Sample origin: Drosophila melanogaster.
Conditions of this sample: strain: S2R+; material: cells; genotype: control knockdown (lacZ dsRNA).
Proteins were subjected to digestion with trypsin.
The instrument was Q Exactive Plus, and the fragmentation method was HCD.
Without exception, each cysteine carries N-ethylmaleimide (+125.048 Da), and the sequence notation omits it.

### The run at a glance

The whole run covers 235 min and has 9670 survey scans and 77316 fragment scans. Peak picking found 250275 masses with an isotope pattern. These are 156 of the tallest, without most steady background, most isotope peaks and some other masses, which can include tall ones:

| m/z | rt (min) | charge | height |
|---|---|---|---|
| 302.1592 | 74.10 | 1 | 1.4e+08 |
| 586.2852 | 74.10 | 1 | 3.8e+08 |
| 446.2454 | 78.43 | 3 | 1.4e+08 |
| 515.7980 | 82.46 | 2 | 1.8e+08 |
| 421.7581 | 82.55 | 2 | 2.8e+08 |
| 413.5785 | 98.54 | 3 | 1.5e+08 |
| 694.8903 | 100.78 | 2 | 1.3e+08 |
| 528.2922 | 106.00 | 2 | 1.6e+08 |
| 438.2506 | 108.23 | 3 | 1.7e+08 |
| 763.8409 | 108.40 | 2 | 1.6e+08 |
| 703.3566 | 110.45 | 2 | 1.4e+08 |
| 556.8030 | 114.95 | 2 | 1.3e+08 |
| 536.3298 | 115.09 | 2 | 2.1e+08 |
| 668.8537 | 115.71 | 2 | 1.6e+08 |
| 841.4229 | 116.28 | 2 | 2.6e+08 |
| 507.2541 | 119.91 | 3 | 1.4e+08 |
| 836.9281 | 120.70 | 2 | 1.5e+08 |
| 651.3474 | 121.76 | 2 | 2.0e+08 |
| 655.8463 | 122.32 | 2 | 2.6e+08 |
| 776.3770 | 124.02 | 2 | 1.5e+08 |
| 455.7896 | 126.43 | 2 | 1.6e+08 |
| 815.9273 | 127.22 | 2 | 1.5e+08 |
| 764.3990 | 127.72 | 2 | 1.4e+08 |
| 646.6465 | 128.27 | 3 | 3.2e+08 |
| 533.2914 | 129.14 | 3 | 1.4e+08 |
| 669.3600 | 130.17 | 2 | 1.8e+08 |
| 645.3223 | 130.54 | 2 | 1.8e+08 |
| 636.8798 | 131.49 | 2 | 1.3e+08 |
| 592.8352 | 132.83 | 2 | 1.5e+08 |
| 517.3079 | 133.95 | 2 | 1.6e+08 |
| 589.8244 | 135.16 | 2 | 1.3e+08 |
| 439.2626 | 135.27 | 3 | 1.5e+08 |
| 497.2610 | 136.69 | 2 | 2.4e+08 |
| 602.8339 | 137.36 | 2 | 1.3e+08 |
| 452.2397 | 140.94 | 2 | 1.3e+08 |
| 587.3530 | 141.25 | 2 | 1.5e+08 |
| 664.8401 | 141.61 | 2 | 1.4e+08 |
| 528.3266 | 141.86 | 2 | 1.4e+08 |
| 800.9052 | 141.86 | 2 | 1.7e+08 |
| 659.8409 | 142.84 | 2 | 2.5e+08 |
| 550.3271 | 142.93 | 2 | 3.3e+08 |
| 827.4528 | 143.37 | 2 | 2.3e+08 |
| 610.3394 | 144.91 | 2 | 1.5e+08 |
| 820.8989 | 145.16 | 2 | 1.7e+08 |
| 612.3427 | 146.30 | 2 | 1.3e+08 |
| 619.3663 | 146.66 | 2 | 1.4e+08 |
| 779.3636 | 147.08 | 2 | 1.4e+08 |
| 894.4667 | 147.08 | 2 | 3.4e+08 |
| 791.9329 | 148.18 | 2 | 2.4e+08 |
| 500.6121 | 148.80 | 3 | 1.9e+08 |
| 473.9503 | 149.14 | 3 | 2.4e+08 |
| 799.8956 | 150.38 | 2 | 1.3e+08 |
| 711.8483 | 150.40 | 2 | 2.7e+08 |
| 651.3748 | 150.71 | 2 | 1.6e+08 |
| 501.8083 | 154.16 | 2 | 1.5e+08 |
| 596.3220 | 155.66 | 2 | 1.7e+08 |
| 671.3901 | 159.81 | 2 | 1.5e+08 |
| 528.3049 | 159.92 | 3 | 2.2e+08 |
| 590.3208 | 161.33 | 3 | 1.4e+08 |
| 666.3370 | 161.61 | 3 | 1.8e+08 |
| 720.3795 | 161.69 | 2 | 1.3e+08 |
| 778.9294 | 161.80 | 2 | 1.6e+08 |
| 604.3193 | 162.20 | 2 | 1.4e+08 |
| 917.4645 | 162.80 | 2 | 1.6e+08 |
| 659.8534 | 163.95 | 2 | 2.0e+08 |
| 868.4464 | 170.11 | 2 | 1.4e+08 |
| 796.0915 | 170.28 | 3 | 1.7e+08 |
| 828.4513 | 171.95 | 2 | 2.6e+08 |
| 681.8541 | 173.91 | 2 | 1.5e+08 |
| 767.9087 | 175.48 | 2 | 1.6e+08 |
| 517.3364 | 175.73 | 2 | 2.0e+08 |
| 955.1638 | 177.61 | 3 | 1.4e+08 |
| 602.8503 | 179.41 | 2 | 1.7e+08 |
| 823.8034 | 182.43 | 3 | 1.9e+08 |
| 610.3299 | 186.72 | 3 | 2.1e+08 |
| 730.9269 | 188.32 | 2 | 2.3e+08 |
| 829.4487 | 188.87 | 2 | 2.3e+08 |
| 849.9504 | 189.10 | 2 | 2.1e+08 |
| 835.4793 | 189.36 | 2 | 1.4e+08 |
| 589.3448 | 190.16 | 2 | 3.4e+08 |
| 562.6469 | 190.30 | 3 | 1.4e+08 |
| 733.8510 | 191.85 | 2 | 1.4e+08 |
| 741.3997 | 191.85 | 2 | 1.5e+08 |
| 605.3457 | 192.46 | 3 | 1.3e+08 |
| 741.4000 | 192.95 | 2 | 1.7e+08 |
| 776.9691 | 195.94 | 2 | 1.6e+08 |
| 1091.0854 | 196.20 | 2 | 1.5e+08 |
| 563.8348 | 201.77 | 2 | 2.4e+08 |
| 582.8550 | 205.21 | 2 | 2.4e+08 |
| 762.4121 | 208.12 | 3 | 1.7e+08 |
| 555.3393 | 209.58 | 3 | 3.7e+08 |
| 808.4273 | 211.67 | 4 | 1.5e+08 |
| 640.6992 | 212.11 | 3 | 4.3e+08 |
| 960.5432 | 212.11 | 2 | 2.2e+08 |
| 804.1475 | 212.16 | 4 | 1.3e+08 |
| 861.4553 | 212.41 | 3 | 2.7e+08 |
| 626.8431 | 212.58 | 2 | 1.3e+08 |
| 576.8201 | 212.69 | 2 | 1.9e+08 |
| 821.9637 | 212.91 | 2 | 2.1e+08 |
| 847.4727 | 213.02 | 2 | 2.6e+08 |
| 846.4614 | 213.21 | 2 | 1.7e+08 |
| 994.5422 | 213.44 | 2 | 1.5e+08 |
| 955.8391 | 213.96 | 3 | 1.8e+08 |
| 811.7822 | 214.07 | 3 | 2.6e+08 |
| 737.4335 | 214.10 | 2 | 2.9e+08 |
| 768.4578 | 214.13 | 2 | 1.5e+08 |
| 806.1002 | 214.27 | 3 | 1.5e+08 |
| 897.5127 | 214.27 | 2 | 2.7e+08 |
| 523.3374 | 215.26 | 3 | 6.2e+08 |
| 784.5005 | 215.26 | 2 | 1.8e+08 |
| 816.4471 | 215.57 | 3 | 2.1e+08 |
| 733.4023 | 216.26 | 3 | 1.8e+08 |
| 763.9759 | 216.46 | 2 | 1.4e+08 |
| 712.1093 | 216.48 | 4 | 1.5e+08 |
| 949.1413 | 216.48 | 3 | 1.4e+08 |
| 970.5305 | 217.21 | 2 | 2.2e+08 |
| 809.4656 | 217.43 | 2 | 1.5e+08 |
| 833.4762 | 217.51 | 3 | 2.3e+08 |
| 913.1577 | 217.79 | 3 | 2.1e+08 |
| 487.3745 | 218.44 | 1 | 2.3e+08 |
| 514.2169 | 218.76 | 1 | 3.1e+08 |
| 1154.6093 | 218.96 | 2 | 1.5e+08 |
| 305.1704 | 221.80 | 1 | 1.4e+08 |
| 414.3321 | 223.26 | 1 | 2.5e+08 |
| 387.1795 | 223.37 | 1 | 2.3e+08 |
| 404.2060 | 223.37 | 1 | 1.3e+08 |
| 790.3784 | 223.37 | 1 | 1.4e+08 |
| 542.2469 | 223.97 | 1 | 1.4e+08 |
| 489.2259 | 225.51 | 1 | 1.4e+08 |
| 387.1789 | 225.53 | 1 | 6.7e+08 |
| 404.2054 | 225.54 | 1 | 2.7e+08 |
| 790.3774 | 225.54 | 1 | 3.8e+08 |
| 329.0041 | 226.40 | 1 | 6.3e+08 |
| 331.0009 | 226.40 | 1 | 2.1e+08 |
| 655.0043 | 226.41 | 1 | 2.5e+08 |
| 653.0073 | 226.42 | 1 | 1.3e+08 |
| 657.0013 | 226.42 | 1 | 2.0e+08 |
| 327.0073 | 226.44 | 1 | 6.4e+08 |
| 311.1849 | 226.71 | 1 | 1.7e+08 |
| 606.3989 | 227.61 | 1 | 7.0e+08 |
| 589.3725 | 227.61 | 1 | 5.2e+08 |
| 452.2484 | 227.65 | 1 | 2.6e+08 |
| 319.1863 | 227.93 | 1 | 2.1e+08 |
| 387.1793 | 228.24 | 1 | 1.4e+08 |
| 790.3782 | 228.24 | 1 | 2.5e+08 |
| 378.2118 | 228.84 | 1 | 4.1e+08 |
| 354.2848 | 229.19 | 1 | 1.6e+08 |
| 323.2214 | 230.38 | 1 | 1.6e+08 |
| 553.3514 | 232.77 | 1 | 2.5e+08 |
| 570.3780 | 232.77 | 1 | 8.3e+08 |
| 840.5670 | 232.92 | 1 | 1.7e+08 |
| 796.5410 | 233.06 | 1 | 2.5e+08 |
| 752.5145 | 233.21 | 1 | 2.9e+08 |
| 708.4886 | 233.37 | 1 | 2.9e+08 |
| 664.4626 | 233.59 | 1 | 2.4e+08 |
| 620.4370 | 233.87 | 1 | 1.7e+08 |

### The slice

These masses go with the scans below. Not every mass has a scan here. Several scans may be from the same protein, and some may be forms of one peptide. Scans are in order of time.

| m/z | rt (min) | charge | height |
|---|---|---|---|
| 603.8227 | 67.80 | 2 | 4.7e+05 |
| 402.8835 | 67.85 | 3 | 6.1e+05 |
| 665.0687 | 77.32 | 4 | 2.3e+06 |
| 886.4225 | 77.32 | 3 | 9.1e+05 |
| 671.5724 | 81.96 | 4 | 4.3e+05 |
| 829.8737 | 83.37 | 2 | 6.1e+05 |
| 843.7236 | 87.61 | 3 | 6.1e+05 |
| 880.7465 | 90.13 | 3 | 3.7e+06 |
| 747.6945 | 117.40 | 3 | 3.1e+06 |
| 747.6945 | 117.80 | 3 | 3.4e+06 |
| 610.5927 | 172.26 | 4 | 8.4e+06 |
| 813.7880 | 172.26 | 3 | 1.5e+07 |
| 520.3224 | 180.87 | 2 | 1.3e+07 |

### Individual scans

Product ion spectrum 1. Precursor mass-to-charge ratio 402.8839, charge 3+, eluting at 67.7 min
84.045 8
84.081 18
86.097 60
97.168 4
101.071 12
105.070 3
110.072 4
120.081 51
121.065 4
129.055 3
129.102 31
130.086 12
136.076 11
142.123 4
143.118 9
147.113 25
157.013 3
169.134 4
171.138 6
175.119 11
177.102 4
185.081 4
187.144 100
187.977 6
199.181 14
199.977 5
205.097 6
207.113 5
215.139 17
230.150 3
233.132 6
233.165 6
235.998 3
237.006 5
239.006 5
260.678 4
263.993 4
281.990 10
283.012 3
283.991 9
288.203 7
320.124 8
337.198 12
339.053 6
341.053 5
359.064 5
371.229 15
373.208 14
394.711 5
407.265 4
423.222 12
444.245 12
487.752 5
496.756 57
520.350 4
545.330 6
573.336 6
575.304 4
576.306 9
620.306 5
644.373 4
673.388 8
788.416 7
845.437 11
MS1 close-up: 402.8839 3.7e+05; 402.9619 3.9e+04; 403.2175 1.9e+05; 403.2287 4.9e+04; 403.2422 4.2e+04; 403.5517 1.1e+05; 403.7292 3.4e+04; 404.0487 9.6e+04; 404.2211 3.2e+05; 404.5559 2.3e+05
Labelled peaks:
y1 +K: 147.113
y3 +PE: 373.208
y4 +A: 444.245
y6 +TK: 673.388
y6++: 337.198
y7 +D: 788.416
y7++: 394.711
y8 +G: 845.437
y8++: 423.222
y9++ +F: 496.756
b2 +TL: 215.139
y1-H2O: 129.102
y1-NH3: 130.086
y9-H2O++: 487.752
a2: 187.144
int. FG-CO: 177.102
int. FG: 205.097
int. TK: 230.150
int. FGD: 320.124
immonium E-H2O: 84.045
immonium K-NH3: 84.081
immonium L/I: 86.097
immonium F: 120.081
Interpretation: TLFGDTKAPEK [very strong, 99%]

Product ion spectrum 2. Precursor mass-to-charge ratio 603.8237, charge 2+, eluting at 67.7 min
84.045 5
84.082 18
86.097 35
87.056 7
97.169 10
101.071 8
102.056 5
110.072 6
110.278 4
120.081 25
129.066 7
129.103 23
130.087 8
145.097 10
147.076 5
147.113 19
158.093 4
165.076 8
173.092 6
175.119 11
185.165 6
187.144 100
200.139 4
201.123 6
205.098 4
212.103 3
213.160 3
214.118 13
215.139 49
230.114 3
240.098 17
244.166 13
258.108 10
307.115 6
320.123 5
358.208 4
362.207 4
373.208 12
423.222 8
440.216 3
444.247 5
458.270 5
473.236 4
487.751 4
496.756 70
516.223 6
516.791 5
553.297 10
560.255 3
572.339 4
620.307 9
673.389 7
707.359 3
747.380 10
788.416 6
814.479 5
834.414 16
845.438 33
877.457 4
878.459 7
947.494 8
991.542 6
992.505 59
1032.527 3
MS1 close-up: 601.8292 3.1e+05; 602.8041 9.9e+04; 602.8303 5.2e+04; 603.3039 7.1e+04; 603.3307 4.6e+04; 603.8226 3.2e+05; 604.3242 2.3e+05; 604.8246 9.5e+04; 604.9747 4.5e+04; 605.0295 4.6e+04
The same neutral mass as scan 1, in a different charge state and at about the same time. The peaks in common include that scan's y1, y3, y4, y6, y7, y8, y8++ and y9++.
Labelled peaks:
y1 +K: 147.113
y3 +PE: 373.208
y4 +A: 444.247
y5 +K: 572.339
y6 +T: 673.389
y7 +D: 788.416
y8 +G: 845.438
y8++: 423.222
y9 +F: 992.505
y9++: 496.756
y10++ +L: 553.297
b2 +TL: 215.139
b3 +F: 362.207
y1-H2O: 129.103
y1-NH3: 130.087
y9-H2O++: 487.751
a2: 187.144
int. KA: 200.139
int. FG: 205.098
int. FGD: 320.123
immonium E-H2O: 84.045
immonium K-NH3: 84.082
immonium L/I: 86.097
immonium E: 102.056
immonium F: 120.081
Interpretation: TLFGDTKAPEK [very strong, 99%]

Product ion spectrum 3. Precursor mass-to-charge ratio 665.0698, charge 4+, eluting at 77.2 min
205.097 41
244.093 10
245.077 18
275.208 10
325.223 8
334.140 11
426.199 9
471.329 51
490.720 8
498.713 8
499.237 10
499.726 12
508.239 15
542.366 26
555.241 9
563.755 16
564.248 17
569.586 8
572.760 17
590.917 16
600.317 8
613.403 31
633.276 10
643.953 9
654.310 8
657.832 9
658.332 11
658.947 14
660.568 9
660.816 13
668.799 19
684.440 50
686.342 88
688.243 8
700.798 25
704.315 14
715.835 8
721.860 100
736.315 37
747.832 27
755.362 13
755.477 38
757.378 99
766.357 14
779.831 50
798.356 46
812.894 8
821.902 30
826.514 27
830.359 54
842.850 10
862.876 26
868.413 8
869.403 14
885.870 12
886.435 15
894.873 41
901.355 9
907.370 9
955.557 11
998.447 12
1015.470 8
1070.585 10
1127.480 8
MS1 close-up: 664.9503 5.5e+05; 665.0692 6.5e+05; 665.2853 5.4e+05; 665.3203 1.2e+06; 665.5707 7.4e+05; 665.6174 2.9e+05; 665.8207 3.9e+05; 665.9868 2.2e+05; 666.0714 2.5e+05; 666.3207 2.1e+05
Labelled peaks:
y2 +KK: 275.208
y4 +PV: 471.329
y5 +A: 542.366
y6 +A: 613.403
y7 +A: 684.440
y8 +A: 755.477
y9 +A: 826.514
y10 +E: 955.557
y11 +D: 1070.585
y12++ +E: 600.317
y13++ +D: 657.832
y14++ +G: 686.342
y15++ +A: 721.860
y16++ +A: 757.378
y17++ +E: 821.902
b8: 886.435
b9 +E: 1015.470
b9++: 508.239
b10++ +E: 572.760
y17-H2O++: 812.894
b6-NH3: 654.310
b7-NH3: 755.362
b8-H2O: 868.413
b8-NH3: 869.403
b9-NH3: 998.447
b9-H2O++: 499.237
b9-NH3++: 499.726
b10-NH3: 1127.480
b10-H2O++: 563.755
b10-NH3++: 564.248
b16-H2O++: 842.850
b17-H2O++: 907.370
precursor-H2O++++: 660.568
precursor-NH3++++: 660.816
int. NE: 244.093
int. DE: 245.077
int. PVK: 325.223
y13++ isotope: 658.332
Interpretation: QGIKDETNEEAAGDEDEAAAAAPVKK [very strong, 99%]

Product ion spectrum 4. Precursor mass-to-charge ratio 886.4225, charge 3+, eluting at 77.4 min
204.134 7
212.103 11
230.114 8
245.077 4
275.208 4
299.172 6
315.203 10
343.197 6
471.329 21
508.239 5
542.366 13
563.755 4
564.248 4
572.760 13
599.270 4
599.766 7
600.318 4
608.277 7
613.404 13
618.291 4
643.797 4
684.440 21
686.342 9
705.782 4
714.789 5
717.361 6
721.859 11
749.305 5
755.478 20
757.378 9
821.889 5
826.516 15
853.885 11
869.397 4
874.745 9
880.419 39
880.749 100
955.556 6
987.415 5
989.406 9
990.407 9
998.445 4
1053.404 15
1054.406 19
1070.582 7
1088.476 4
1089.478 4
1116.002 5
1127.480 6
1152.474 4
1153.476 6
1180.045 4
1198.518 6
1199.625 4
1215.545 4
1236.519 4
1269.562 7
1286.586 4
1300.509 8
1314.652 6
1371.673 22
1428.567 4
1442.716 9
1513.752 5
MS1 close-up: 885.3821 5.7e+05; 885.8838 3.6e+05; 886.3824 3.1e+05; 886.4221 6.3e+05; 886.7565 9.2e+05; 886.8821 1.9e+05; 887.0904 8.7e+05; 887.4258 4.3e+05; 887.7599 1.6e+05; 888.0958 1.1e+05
The same neutral mass as scan 3, at another charge and at about the same time. The peaks in common include that scan's y8, y9, y10, y11, y12++, y14++, y15++ and y16++.
Labelled peaks:
y2 +KK: 275.208
y4 +PV: 471.329
y5 +A: 542.366
y6 +A: 613.404
y7 +A: 684.440
y8 +A: 755.478
y9 +A: 826.516
y10 +E: 955.556
y11 +D: 1070.582
y12 +E: 1199.625
y12++: 600.318
y13 +D: 1314.652
y14 +G: 1371.673
y14++: 686.342
y15 +A: 1442.716
y15++: 721.859
y16 +A: 1513.752
y16++: 757.378
y22++: 1116.002
y23++ +K: 1180.045
b3 +QGI: 299.172
b9++: 508.239
b10++ +E: 572.760
b11 +A: 1215.545
b11++: 608.277
b12 +A: 1286.586
b12++: 643.797
b19++: 987.415
b8-NH3: 869.397
b9-NH3: 998.445
b10-NH3: 1127.480
b10-H2O++: 563.755
b10-NH3++: 564.248
b11-NH3: 1198.518
b11-H2O++: 599.270
b11-NH3++: 599.766
b12-NH3: 1269.562
precursor-H2O+++: 880.419
precursor-NH3+++: 880.749
int. DE: 245.077
Interpretation: QGIKDETNEEAAGDEDEAAAAAPVKK [very strong, 99%]

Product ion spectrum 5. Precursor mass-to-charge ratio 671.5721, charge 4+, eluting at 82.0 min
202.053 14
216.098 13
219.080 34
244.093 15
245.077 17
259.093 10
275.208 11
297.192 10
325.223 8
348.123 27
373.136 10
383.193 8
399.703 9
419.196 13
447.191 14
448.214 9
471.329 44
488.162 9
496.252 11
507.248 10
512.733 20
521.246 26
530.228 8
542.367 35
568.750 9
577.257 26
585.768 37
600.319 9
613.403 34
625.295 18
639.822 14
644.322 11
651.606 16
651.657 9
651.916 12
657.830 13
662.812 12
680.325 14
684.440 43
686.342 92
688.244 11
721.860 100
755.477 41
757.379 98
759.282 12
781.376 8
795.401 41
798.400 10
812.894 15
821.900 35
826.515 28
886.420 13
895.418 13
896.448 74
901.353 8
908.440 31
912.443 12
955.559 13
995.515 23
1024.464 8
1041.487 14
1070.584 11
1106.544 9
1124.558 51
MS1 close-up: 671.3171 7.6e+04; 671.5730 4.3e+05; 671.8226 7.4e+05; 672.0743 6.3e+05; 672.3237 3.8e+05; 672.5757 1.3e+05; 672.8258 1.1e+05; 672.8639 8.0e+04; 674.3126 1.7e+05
Against scan 3, the neutral mass is about 26.01 Da heavier. The peaks in common include that scan's y10, y11, y12++, y13++, y14++, y15++, y16++ and y17++. Shifted by that mass, divided by the ion's charge: that scan's b8 to 912.443, b9 to 1041.487, b9++ to 521.246, b10++ to 585.768.
Labelled peaks:
y2 +KK: 275.208
y4 +PV: 471.329
y5 +A: 542.367
y6 +A: 613.403
y7 +A: 684.440
y8 +A: 755.477
y9 +A: 826.515
y10 +E: 955.559
y11 +D: 1070.584
y12++ +E: 600.319
y13++ +D: 657.830
y14++ +G: 686.342
y15++ +A: 721.860
y16++ +A: 757.379
y17++ +E: 821.900
y18++ +E: 886.420
b7: 798.400
b7++: 399.703
b8 +N: 912.443
b9 +E: 1041.487
b9++: 521.246
b10++ +E: 585.768
y17-H2O++: 812.894
b6-NH3: 680.325
b7-NH3: 781.376
b8-NH3: 895.418
b8-NH3++: 448.214
b9-NH3: 1024.464
b9-NH3++: 512.733
b10-NH3++: 577.257
a3: 297.192
int. TN: 216.098
int. NE: 244.093
int. DE: 245.077
int. EE: 259.093
int. PVK: 325.223
int. NEE: 373.136
Interpretation: [Delta:H(2)C(2)]-QGIKDETNEEAAGDEDEAAAAAPVKK [moderate, 65%]

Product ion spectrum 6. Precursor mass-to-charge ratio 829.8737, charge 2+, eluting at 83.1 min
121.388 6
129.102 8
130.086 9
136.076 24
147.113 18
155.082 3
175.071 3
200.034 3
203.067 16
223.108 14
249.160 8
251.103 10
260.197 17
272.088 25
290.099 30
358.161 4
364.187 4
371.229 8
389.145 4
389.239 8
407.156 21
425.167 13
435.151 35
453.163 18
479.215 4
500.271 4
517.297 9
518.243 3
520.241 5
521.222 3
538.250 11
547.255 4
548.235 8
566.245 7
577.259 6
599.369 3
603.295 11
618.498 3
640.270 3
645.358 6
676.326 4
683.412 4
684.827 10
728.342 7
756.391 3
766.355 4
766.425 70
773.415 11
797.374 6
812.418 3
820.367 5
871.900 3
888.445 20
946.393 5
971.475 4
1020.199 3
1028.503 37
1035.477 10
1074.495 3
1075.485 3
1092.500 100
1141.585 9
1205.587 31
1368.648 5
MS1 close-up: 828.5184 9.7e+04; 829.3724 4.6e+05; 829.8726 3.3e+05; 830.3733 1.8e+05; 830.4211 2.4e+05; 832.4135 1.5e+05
Labelled peaks:
y1 +K: 147.113
y2 +L: 260.197
y3 +E: 389.239
y4 +Q: 517.297
y5 +Q: 645.358
y6 +Q: 773.415
y7 +D: 888.445
y8 +M[Oxidation]: 1035.477
y8++: 518.243
y9 +G: 1092.500
y10 +L: 1205.587
y10++: 603.295
y11 +Y: 1368.648
y11++: 684.827
y12++ +S: 728.342
b2 +SD: 203.067
b3 +S: 290.099
b4 +Y: 453.163
b5 +L: 566.245
y1-H2O: 129.102
y1-NH3: 130.086
y3-H2O: 371.229
y4-NH3: 500.271
y6-NH3: 756.391
y8-CH4SO: 971.475
y9-CH4SO: 1028.503
y9-H2O: 1074.495
y9-NH3: 1075.485
y10-CH4SO: 1141.585
b3-H2O: 272.088
b4-H2O: 435.151
b5-H2O: 548.235
a2: 175.071
a4: 425.167
a5: 538.250
precursor-CH4SO++: 797.374
precursor-H2O++: 820.367
int. SY-CO: 223.108
int. SY: 251.103
int. SYL: 364.187
int. DSYL: 479.215
immonium Y: 136.076
Interpretation: SDSYLGM[Oxidation]DQQQELK picked at isotope +1 [very strong, 99%]

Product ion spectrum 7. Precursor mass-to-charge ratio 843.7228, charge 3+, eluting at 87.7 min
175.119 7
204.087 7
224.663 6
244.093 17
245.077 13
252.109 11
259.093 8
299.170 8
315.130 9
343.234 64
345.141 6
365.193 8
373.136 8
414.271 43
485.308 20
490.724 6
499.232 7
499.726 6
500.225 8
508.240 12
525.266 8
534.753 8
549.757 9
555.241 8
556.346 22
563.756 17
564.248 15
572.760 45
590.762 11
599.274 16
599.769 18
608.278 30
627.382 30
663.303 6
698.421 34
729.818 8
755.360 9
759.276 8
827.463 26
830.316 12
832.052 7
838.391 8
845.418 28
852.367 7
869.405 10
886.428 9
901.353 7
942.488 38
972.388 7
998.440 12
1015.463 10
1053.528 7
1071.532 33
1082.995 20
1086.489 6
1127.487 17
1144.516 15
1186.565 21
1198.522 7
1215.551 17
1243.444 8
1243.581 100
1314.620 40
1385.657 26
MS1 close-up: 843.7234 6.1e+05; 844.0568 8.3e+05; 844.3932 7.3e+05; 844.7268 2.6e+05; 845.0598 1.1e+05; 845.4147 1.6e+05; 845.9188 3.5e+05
Against scan 4, this peptide measures about 128.10 Da lighter. Shared peaks include scan 4's b3, b9++, b10++, b11 and b11++. Moved by the same mass: scan 4's y4 to 343.234 (y3 here), y5 to 414.271 (y4 here), y6 to 485.308 (y5 here), y7 to 556.346 (y6 here), y8 to 627.382 (y7 here).
Labelled peaks:
y3 +PVK: 343.234
y4 +A: 414.271
y5 +A: 485.308
y6 +A: 556.346
y7 +A: 627.382
y8 +A: 698.421
y9 +E: 827.463
y10 +D: 942.488
y11 +E: 1071.532
y12 +D: 1186.565
y13 +G: 1243.581
y14 +A: 1314.620
y15 +A: 1385.657
b3 +QGI: 299.170
b8: 886.428
b9 +E: 1015.463
b9++: 508.240
b10 +E: 1144.516
b10++: 572.760
b11 +A: 1215.551
b11++: 608.278
b14++ +AGD: 729.818
y11-H2O: 1053.528
b5-NH3: 525.266
b7-NH3: 755.360
b8-NH3: 869.405
b9-NH3: 998.440
b9-H2O++: 499.232
b9-NH3++: 499.726
b10-NH3: 1127.487
b10-H2O++: 563.756
b10-NH3++: 564.248
b11-NH3: 1198.522
b11-H2O++: 599.274
b11-NH3++: 599.769
b13-H2O++: 663.303
int. NE: 244.093
int. DE: 245.077
int. EE: 259.093
int. AAGD: 315.130
int. ETN: 345.141
int. NEE: 373.136
b9-NH3++ isotope: 500.225
Interpretation: QGIKDETNEEAAGDEDEAAAAAPVK [very strong, 99%]

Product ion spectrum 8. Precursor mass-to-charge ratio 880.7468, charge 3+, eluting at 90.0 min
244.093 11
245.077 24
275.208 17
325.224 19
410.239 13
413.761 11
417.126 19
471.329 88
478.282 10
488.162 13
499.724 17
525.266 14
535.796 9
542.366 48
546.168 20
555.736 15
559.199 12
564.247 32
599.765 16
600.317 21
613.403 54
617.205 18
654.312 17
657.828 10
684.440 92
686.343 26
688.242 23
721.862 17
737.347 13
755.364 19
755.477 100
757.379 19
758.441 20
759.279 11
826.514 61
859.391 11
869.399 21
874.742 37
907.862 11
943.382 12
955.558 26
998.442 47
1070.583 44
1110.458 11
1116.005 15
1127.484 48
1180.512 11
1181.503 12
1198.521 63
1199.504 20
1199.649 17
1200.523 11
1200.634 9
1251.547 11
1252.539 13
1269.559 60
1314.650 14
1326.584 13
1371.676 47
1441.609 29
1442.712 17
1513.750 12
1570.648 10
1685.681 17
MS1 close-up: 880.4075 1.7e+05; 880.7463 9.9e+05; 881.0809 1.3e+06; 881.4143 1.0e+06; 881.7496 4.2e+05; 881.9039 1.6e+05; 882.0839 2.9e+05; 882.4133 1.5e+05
Against scan 4, this peptide measures about 17.03 Da lighter. The peaks in common include scan 4's y13, y14, y14++, y15, y15++, y16, y16++ and y22++. Shifted by that mass, divided by the ion's charge: that scan's b9++ to 499.724, b10++ to 564.247, b11 to 1198.521, b11++ to 599.765, b12 to 1269.559.
Labelled peaks:
y2 +KK: 275.208
y4 +PV: 471.329
y5 +A: 542.366
y6 +A: 613.403
y7 +A: 684.440
y8 +A: 755.477
y9 +A: 826.514
y9++: 413.761
y10 +E: 955.558
y10++: 478.282
y11 +D: 1070.583
y11++: 535.796
y12++ +E: 600.317
y13 +D: 1314.650
y13++: 657.828
y14 +G: 1371.676
y14++: 686.343
y15 +A: 1442.712
y15++: 721.862
y16 +A: 1513.750
y16++: 757.379
y22++: 1116.005
b4: 410.239
b5 +D: 525.266
b6 +E: 654.312
b7 +T: 755.364
b8 +N: 869.399
b9 +E: 998.442
b9++: 499.724
b10 +E: 1127.484
b10++: 564.247
b11 +A: 1198.521
b11++: 599.765
b12 +A: 1269.559
b13 +G: 1326.584
b14 +D: 1441.609
b15 +E: 1570.648
b16 +D: 1685.681
b17++ +E: 907.862
b18++ +A: 943.382
b7-H2O: 737.347
b10-NH3: 1110.458
b10-NH3++: 555.736
b11-H2O: 1180.512
b11-NH3: 1181.503
b12-H2O: 1251.547
b12-NH3: 1252.539
precursor-H2O+++: 874.742
int. NE: 244.093
int. DE: 245.077
int. PVK: 325.224
int. GDED: 417.126
Interpretation: [Gln->pyro-Glu]-QGIKDETNEEAAGDEDEAAAAAPVKK [very strong, 99%]

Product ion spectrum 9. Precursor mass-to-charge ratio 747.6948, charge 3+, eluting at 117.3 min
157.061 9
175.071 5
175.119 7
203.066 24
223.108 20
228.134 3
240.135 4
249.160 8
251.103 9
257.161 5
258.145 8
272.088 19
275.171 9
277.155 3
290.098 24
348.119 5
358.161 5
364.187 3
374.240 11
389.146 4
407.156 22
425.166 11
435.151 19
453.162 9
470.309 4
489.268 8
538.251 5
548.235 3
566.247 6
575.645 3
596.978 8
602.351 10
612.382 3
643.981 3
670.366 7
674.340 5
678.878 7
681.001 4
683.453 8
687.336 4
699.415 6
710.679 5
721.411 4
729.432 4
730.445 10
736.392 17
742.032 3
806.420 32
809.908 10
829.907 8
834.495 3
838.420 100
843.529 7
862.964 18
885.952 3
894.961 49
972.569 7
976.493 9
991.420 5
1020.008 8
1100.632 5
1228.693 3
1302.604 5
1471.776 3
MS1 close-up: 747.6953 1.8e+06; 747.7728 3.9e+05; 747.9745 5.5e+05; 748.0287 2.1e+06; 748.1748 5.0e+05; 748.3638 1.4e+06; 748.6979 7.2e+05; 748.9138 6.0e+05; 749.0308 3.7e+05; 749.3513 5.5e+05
Labelled peaks:
y2 +QK: 275.171
y3 +V: 374.240
y4 +D: 489.268
y5 +L: 602.351
y6 +K: 730.445
y7 +L: 843.529
y8 +E: 972.569
y9 +Q: 1100.632
y10 +Q: 1228.693
y11++ +Q: 678.878
y12 +D: 1471.776
y12++: 736.392
y13++ +M[Oxidation]: 809.908
y14++ +G: 838.420
y15++ +L: 894.961
y16++ +Y: 976.493
y17++ +S: 1020.008
b2 +SD: 203.066
b3 +S: 290.098
b4 +Y: 453.162
b5 +L: 566.247
y2-H2O: 257.161
y2-NH3: 258.145
y11-NH3++: 670.366
y14-CH4SO++: 806.420
y14-NH3++: 829.907
y15-CH4SO++: 862.964
y15-H2O++: 885.952
b3-H2O: 272.088
b4-H2O: 435.151
b5-H2O: 548.235
a2: 175.071
a4: 425.166
a5: 538.251
int. SY-CO: 223.108
int. VQ: 228.134
int. YL-CO: 249.160
int. SY: 251.103
int. YL: 277.155
int. SYL: 364.187
Interpretation: SDSYLGM[Oxidation]DQQQELKLDVQK [very strong, 99%]

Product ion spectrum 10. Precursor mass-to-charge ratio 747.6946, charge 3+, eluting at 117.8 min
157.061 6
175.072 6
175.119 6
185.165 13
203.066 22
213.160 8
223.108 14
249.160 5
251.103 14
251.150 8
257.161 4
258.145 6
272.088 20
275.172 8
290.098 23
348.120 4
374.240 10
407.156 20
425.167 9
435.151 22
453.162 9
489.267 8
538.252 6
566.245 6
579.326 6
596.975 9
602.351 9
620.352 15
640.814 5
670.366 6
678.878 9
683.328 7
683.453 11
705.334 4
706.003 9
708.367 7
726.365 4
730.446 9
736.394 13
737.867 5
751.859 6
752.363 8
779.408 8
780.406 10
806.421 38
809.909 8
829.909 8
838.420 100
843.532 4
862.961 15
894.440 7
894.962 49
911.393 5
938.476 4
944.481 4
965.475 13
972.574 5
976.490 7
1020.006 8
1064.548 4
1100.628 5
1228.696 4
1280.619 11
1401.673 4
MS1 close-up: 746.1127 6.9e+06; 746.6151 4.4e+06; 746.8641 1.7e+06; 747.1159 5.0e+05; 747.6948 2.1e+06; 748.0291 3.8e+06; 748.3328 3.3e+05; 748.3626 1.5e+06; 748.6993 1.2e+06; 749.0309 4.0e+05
Same precursor as scan 9 and at about the same time. Shared peaks include scan 9's y10, y11++, y12++, y13++, y14++, y15++, y16++ and y17++.
Labelled peaks:
y2 +QK: 275.172
y3 +V: 374.240
y4 +D: 489.267
y5 +L: 602.351
y6 +K: 730.446
y7 +L: 843.532
y8 +E: 972.574
y9 +Q: 1100.628
y10 +Q: 1228.696
y11++ +Q: 678.878
y12++ +D: 736.394
y13++ +M[Oxidation]: 809.909
y14++ +G: 838.420
y15++ +L: 894.962
y16++ +Y: 976.490
y17++ +S: 1020.006
b2 +SD: 203.066
b3 +S: 290.098
b4 +Y: 453.162
b5 +L: 566.245
y2-H2O: 257.161
y2-NH3: 258.145
y11-NH3++: 670.366
y14-CH4SO++: 806.421
y14-NH3++: 829.909
y15-CH4SO++: 862.961
b3-H2O: 272.088
b4-H2O: 435.151
a2: 175.072
a4: 425.167
a5: 538.252
precursor-CH4SO+++: 726.365
int. SY-CO: 223.108
int. SY: 251.103
Interpretation: SDSYLGM[Oxidation]DQQQELKLDVQK [very strong, 99%]

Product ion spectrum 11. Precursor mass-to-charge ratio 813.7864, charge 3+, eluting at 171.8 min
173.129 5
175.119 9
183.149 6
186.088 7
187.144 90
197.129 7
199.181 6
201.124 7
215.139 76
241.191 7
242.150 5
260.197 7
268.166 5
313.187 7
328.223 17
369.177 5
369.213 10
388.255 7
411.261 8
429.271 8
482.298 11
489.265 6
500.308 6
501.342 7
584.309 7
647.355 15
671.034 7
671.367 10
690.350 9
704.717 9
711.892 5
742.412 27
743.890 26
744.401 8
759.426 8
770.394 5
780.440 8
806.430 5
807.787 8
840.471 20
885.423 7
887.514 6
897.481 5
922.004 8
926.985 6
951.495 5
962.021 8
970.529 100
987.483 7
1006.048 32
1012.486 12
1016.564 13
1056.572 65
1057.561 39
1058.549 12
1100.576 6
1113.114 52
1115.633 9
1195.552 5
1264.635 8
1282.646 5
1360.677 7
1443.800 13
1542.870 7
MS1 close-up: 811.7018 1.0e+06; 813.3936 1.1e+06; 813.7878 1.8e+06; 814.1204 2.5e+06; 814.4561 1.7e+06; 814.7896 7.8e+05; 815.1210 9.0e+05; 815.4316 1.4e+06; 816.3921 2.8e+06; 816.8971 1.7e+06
Labelled peaks:
y2 +LK: 260.197
y3 +Q: 388.255
y4 +I: 501.342
y6 +EE: 759.426
y7 +K: 887.514
y8 +E: 1016.564
y9 +V: 1115.633
y12 +TNL: 1443.800
y13 +V: 1542.870
y14++ +H: 840.471
y15++ +Y: 922.004
y16++ +P: 970.529
y17++ +A: 1006.048
y18++ +T: 1056.572
y18+++: 704.717
y19++ +L: 1113.114
b2 +TL: 215.139
b3 +L: 328.223
b4 +T: 429.271
b5 +A: 500.308
b8 +PYH: 897.481
y16-NH3++: 962.021
b2-H2O: 197.129
b4-H2O: 411.261
b5-H2O: 482.298
b7-H2O: 742.412
a2: 187.144
precursor-H2O+++: 807.787
int. VT-CO: 173.129
int. VT: 201.124
int. IQ: 242.150
Interpretation: TLLTAPYHVTNLVEKEEIQLK [very strong, 99%]

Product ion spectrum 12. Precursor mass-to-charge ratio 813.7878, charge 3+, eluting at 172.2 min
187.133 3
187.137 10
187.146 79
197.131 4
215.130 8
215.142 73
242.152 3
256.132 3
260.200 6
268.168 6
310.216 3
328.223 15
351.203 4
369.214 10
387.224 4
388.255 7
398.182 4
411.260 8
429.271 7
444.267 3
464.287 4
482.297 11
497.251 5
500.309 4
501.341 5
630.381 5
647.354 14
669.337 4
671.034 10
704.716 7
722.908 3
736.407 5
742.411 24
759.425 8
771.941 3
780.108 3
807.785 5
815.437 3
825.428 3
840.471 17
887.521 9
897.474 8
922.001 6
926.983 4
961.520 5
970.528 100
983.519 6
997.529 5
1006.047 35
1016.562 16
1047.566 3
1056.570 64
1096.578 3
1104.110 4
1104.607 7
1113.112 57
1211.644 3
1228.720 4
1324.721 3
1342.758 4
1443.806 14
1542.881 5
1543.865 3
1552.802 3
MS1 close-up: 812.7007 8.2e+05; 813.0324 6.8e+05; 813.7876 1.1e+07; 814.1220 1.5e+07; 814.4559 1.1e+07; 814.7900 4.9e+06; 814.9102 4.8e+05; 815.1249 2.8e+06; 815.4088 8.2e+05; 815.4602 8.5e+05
Same precursor as scan 11 and at about the same time. Recurring here: that scan's y13, y14++, y15++, y16++, y17++, y18++, y18+++ and y19++.
Labelled peaks:
y2 +LK: 260.200
y3 +Q: 388.255
y4 +I: 501.341
y5 +E: 630.381
y6 +E: 759.425
y7 +K: 887.521
y7++: 444.267
y8 +E: 1016.562
y10 +LV: 1228.720
y11 +N: 1342.758
y12 +T: 1443.806
y13 +V: 1542.881
y13++: 771.941
y14++ +H: 840.471
y15++ +Y: 922.001
y16++ +P: 970.528
y17++ +A: 1006.047
y18++ +T: 1056.570
y18+++: 704.716
y19++ +L: 1113.112
y20+++ +L: 780.108
b2 +TL: 215.142
b3 +L: 328.223
b4 +T: 429.271
b5 +A: 500.309
b11: 1211.644
b12 +L: 1324.721
y16-H2O++: 961.520
y17-NH3++: 997.529
y18-H2O++: 1047.566
y19-H2O++: 1104.110
y19-NH3++: 1104.607
b2-H2O: 197.131
b3-H2O: 310.216
b4-H2O: 411.260
b5-H2O: 482.297
b7-H2O: 742.411
a2: 187.146
precursor-H2O+++: 807.785
int. IQ: 242.152
int. PYH: 398.182
int. PYHV: 497.251
Interpretation: TLLTAPYHVTNLVEKEEIQLK [very strong, 99%]

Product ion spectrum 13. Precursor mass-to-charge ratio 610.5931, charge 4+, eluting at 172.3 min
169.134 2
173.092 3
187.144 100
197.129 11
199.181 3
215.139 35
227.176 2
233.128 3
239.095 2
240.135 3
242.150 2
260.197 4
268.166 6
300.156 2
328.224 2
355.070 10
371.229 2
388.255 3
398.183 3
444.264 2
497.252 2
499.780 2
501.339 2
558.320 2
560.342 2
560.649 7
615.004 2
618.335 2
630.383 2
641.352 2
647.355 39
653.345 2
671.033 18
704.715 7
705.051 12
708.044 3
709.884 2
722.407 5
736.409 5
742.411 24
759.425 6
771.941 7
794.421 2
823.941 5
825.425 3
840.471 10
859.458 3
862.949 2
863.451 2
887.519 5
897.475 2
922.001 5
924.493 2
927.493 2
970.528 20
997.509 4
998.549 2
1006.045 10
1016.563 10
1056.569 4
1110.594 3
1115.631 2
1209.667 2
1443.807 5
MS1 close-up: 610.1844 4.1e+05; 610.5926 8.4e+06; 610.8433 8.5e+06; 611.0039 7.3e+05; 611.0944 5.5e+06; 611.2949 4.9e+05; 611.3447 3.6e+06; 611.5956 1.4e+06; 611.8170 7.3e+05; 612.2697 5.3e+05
Same neutral mass as scan 12, at another charge and at about the same time. Recurring here: that scan's y12, y13++, y14++, y15++, y16++, y17++, y18++ and y18+++.
Labelled peaks:
y2 +LK: 260.197
y3 +Q: 388.255
y4 +I: 501.339
y5 +E: 630.383
y6 +E: 759.425
y7 +K: 887.519
y7++: 444.264
y8 +E: 1016.563
y9 +V: 1115.631
y9++: 558.320
y12 +TNL: 1443.807
y12++: 722.407
y13++ +V: 771.941
y14++ +H: 840.471
y14+++: 560.649
y15++ +Y: 922.001
y15+++: 615.004
y16++ +P: 970.528
y16+++: 647.355
y17++ +A: 1006.045
y17+++: 671.033
y18++ +T: 1056.569
y18+++: 704.715
y19+++ +L: 742.411
b2 +TL: 215.139
b3 +L: 328.224
b8: 897.475
y3-NH3: 371.229
y8-H2O: 998.549
y8-H2O++: 499.780
b2-H2O: 197.129
a2: 187.144
int. TA: 173.092
int. LL-CO: 199.181
int. LL: 227.176
int. IQ: 242.150
int. PYH: 398.183
int. PYHV: 497.252
y18+++ isotope: 705.051
Interpretation: TLLTAPYHVTNLVEKEEIQLK [very strong, 99%]

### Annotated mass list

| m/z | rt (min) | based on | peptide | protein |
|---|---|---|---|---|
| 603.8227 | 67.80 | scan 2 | TLFGDTKAPEK | Sec63 |
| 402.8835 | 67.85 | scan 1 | TLFGDTKAPEK | Sec63 |
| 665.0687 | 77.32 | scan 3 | QGIKDETNEEAAGDEDEAAAAAPVKK | Sec63 |
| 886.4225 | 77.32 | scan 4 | QGIKDETNEEAAGDEDEAAAAAPVKK | Sec63 |
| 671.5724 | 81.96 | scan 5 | [Delta:H(2)C(2)]-QGIKDETNEEAAGDEDEAAAAAPVKK (uncertain) | Sec63, if the peptide is right |
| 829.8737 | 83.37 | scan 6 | SDSYLGM[Oxidation]DQQQELK picked at isotope +1 | Sec63 |
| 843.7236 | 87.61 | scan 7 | QGIKDETNEEAAGDEDEAAAAAPVK | Sec63 |
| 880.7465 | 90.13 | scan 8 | [Gln->pyro-Glu]-QGIKDETNEEAAGDEDEAAAAAPVKK | Sec63 |
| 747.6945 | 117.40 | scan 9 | SDSYLGM[Oxidation]DQQQELKLDVQK | Sec63 |
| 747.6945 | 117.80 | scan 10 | SDSYLGM[Oxidation]DQQQELKLDVQK | Sec63 |
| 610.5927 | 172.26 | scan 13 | TLLTAPYHVTNLVEKEEIQLK | Sec63 |
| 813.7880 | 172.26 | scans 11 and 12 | TLLTAPYHVTNLVEKEEIQLK | Sec63 |
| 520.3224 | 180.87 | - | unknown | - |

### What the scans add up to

- Scans 1, 2, 3, 4, 6, 7, 8, 9, 10, 11, 12 and 13: 6 peptides of RE14391p (Sec63, Q9VS57). These scans cover residues 480-516, 656-676 and 694-712 of its 753 residues. Scan 5 may belong here too.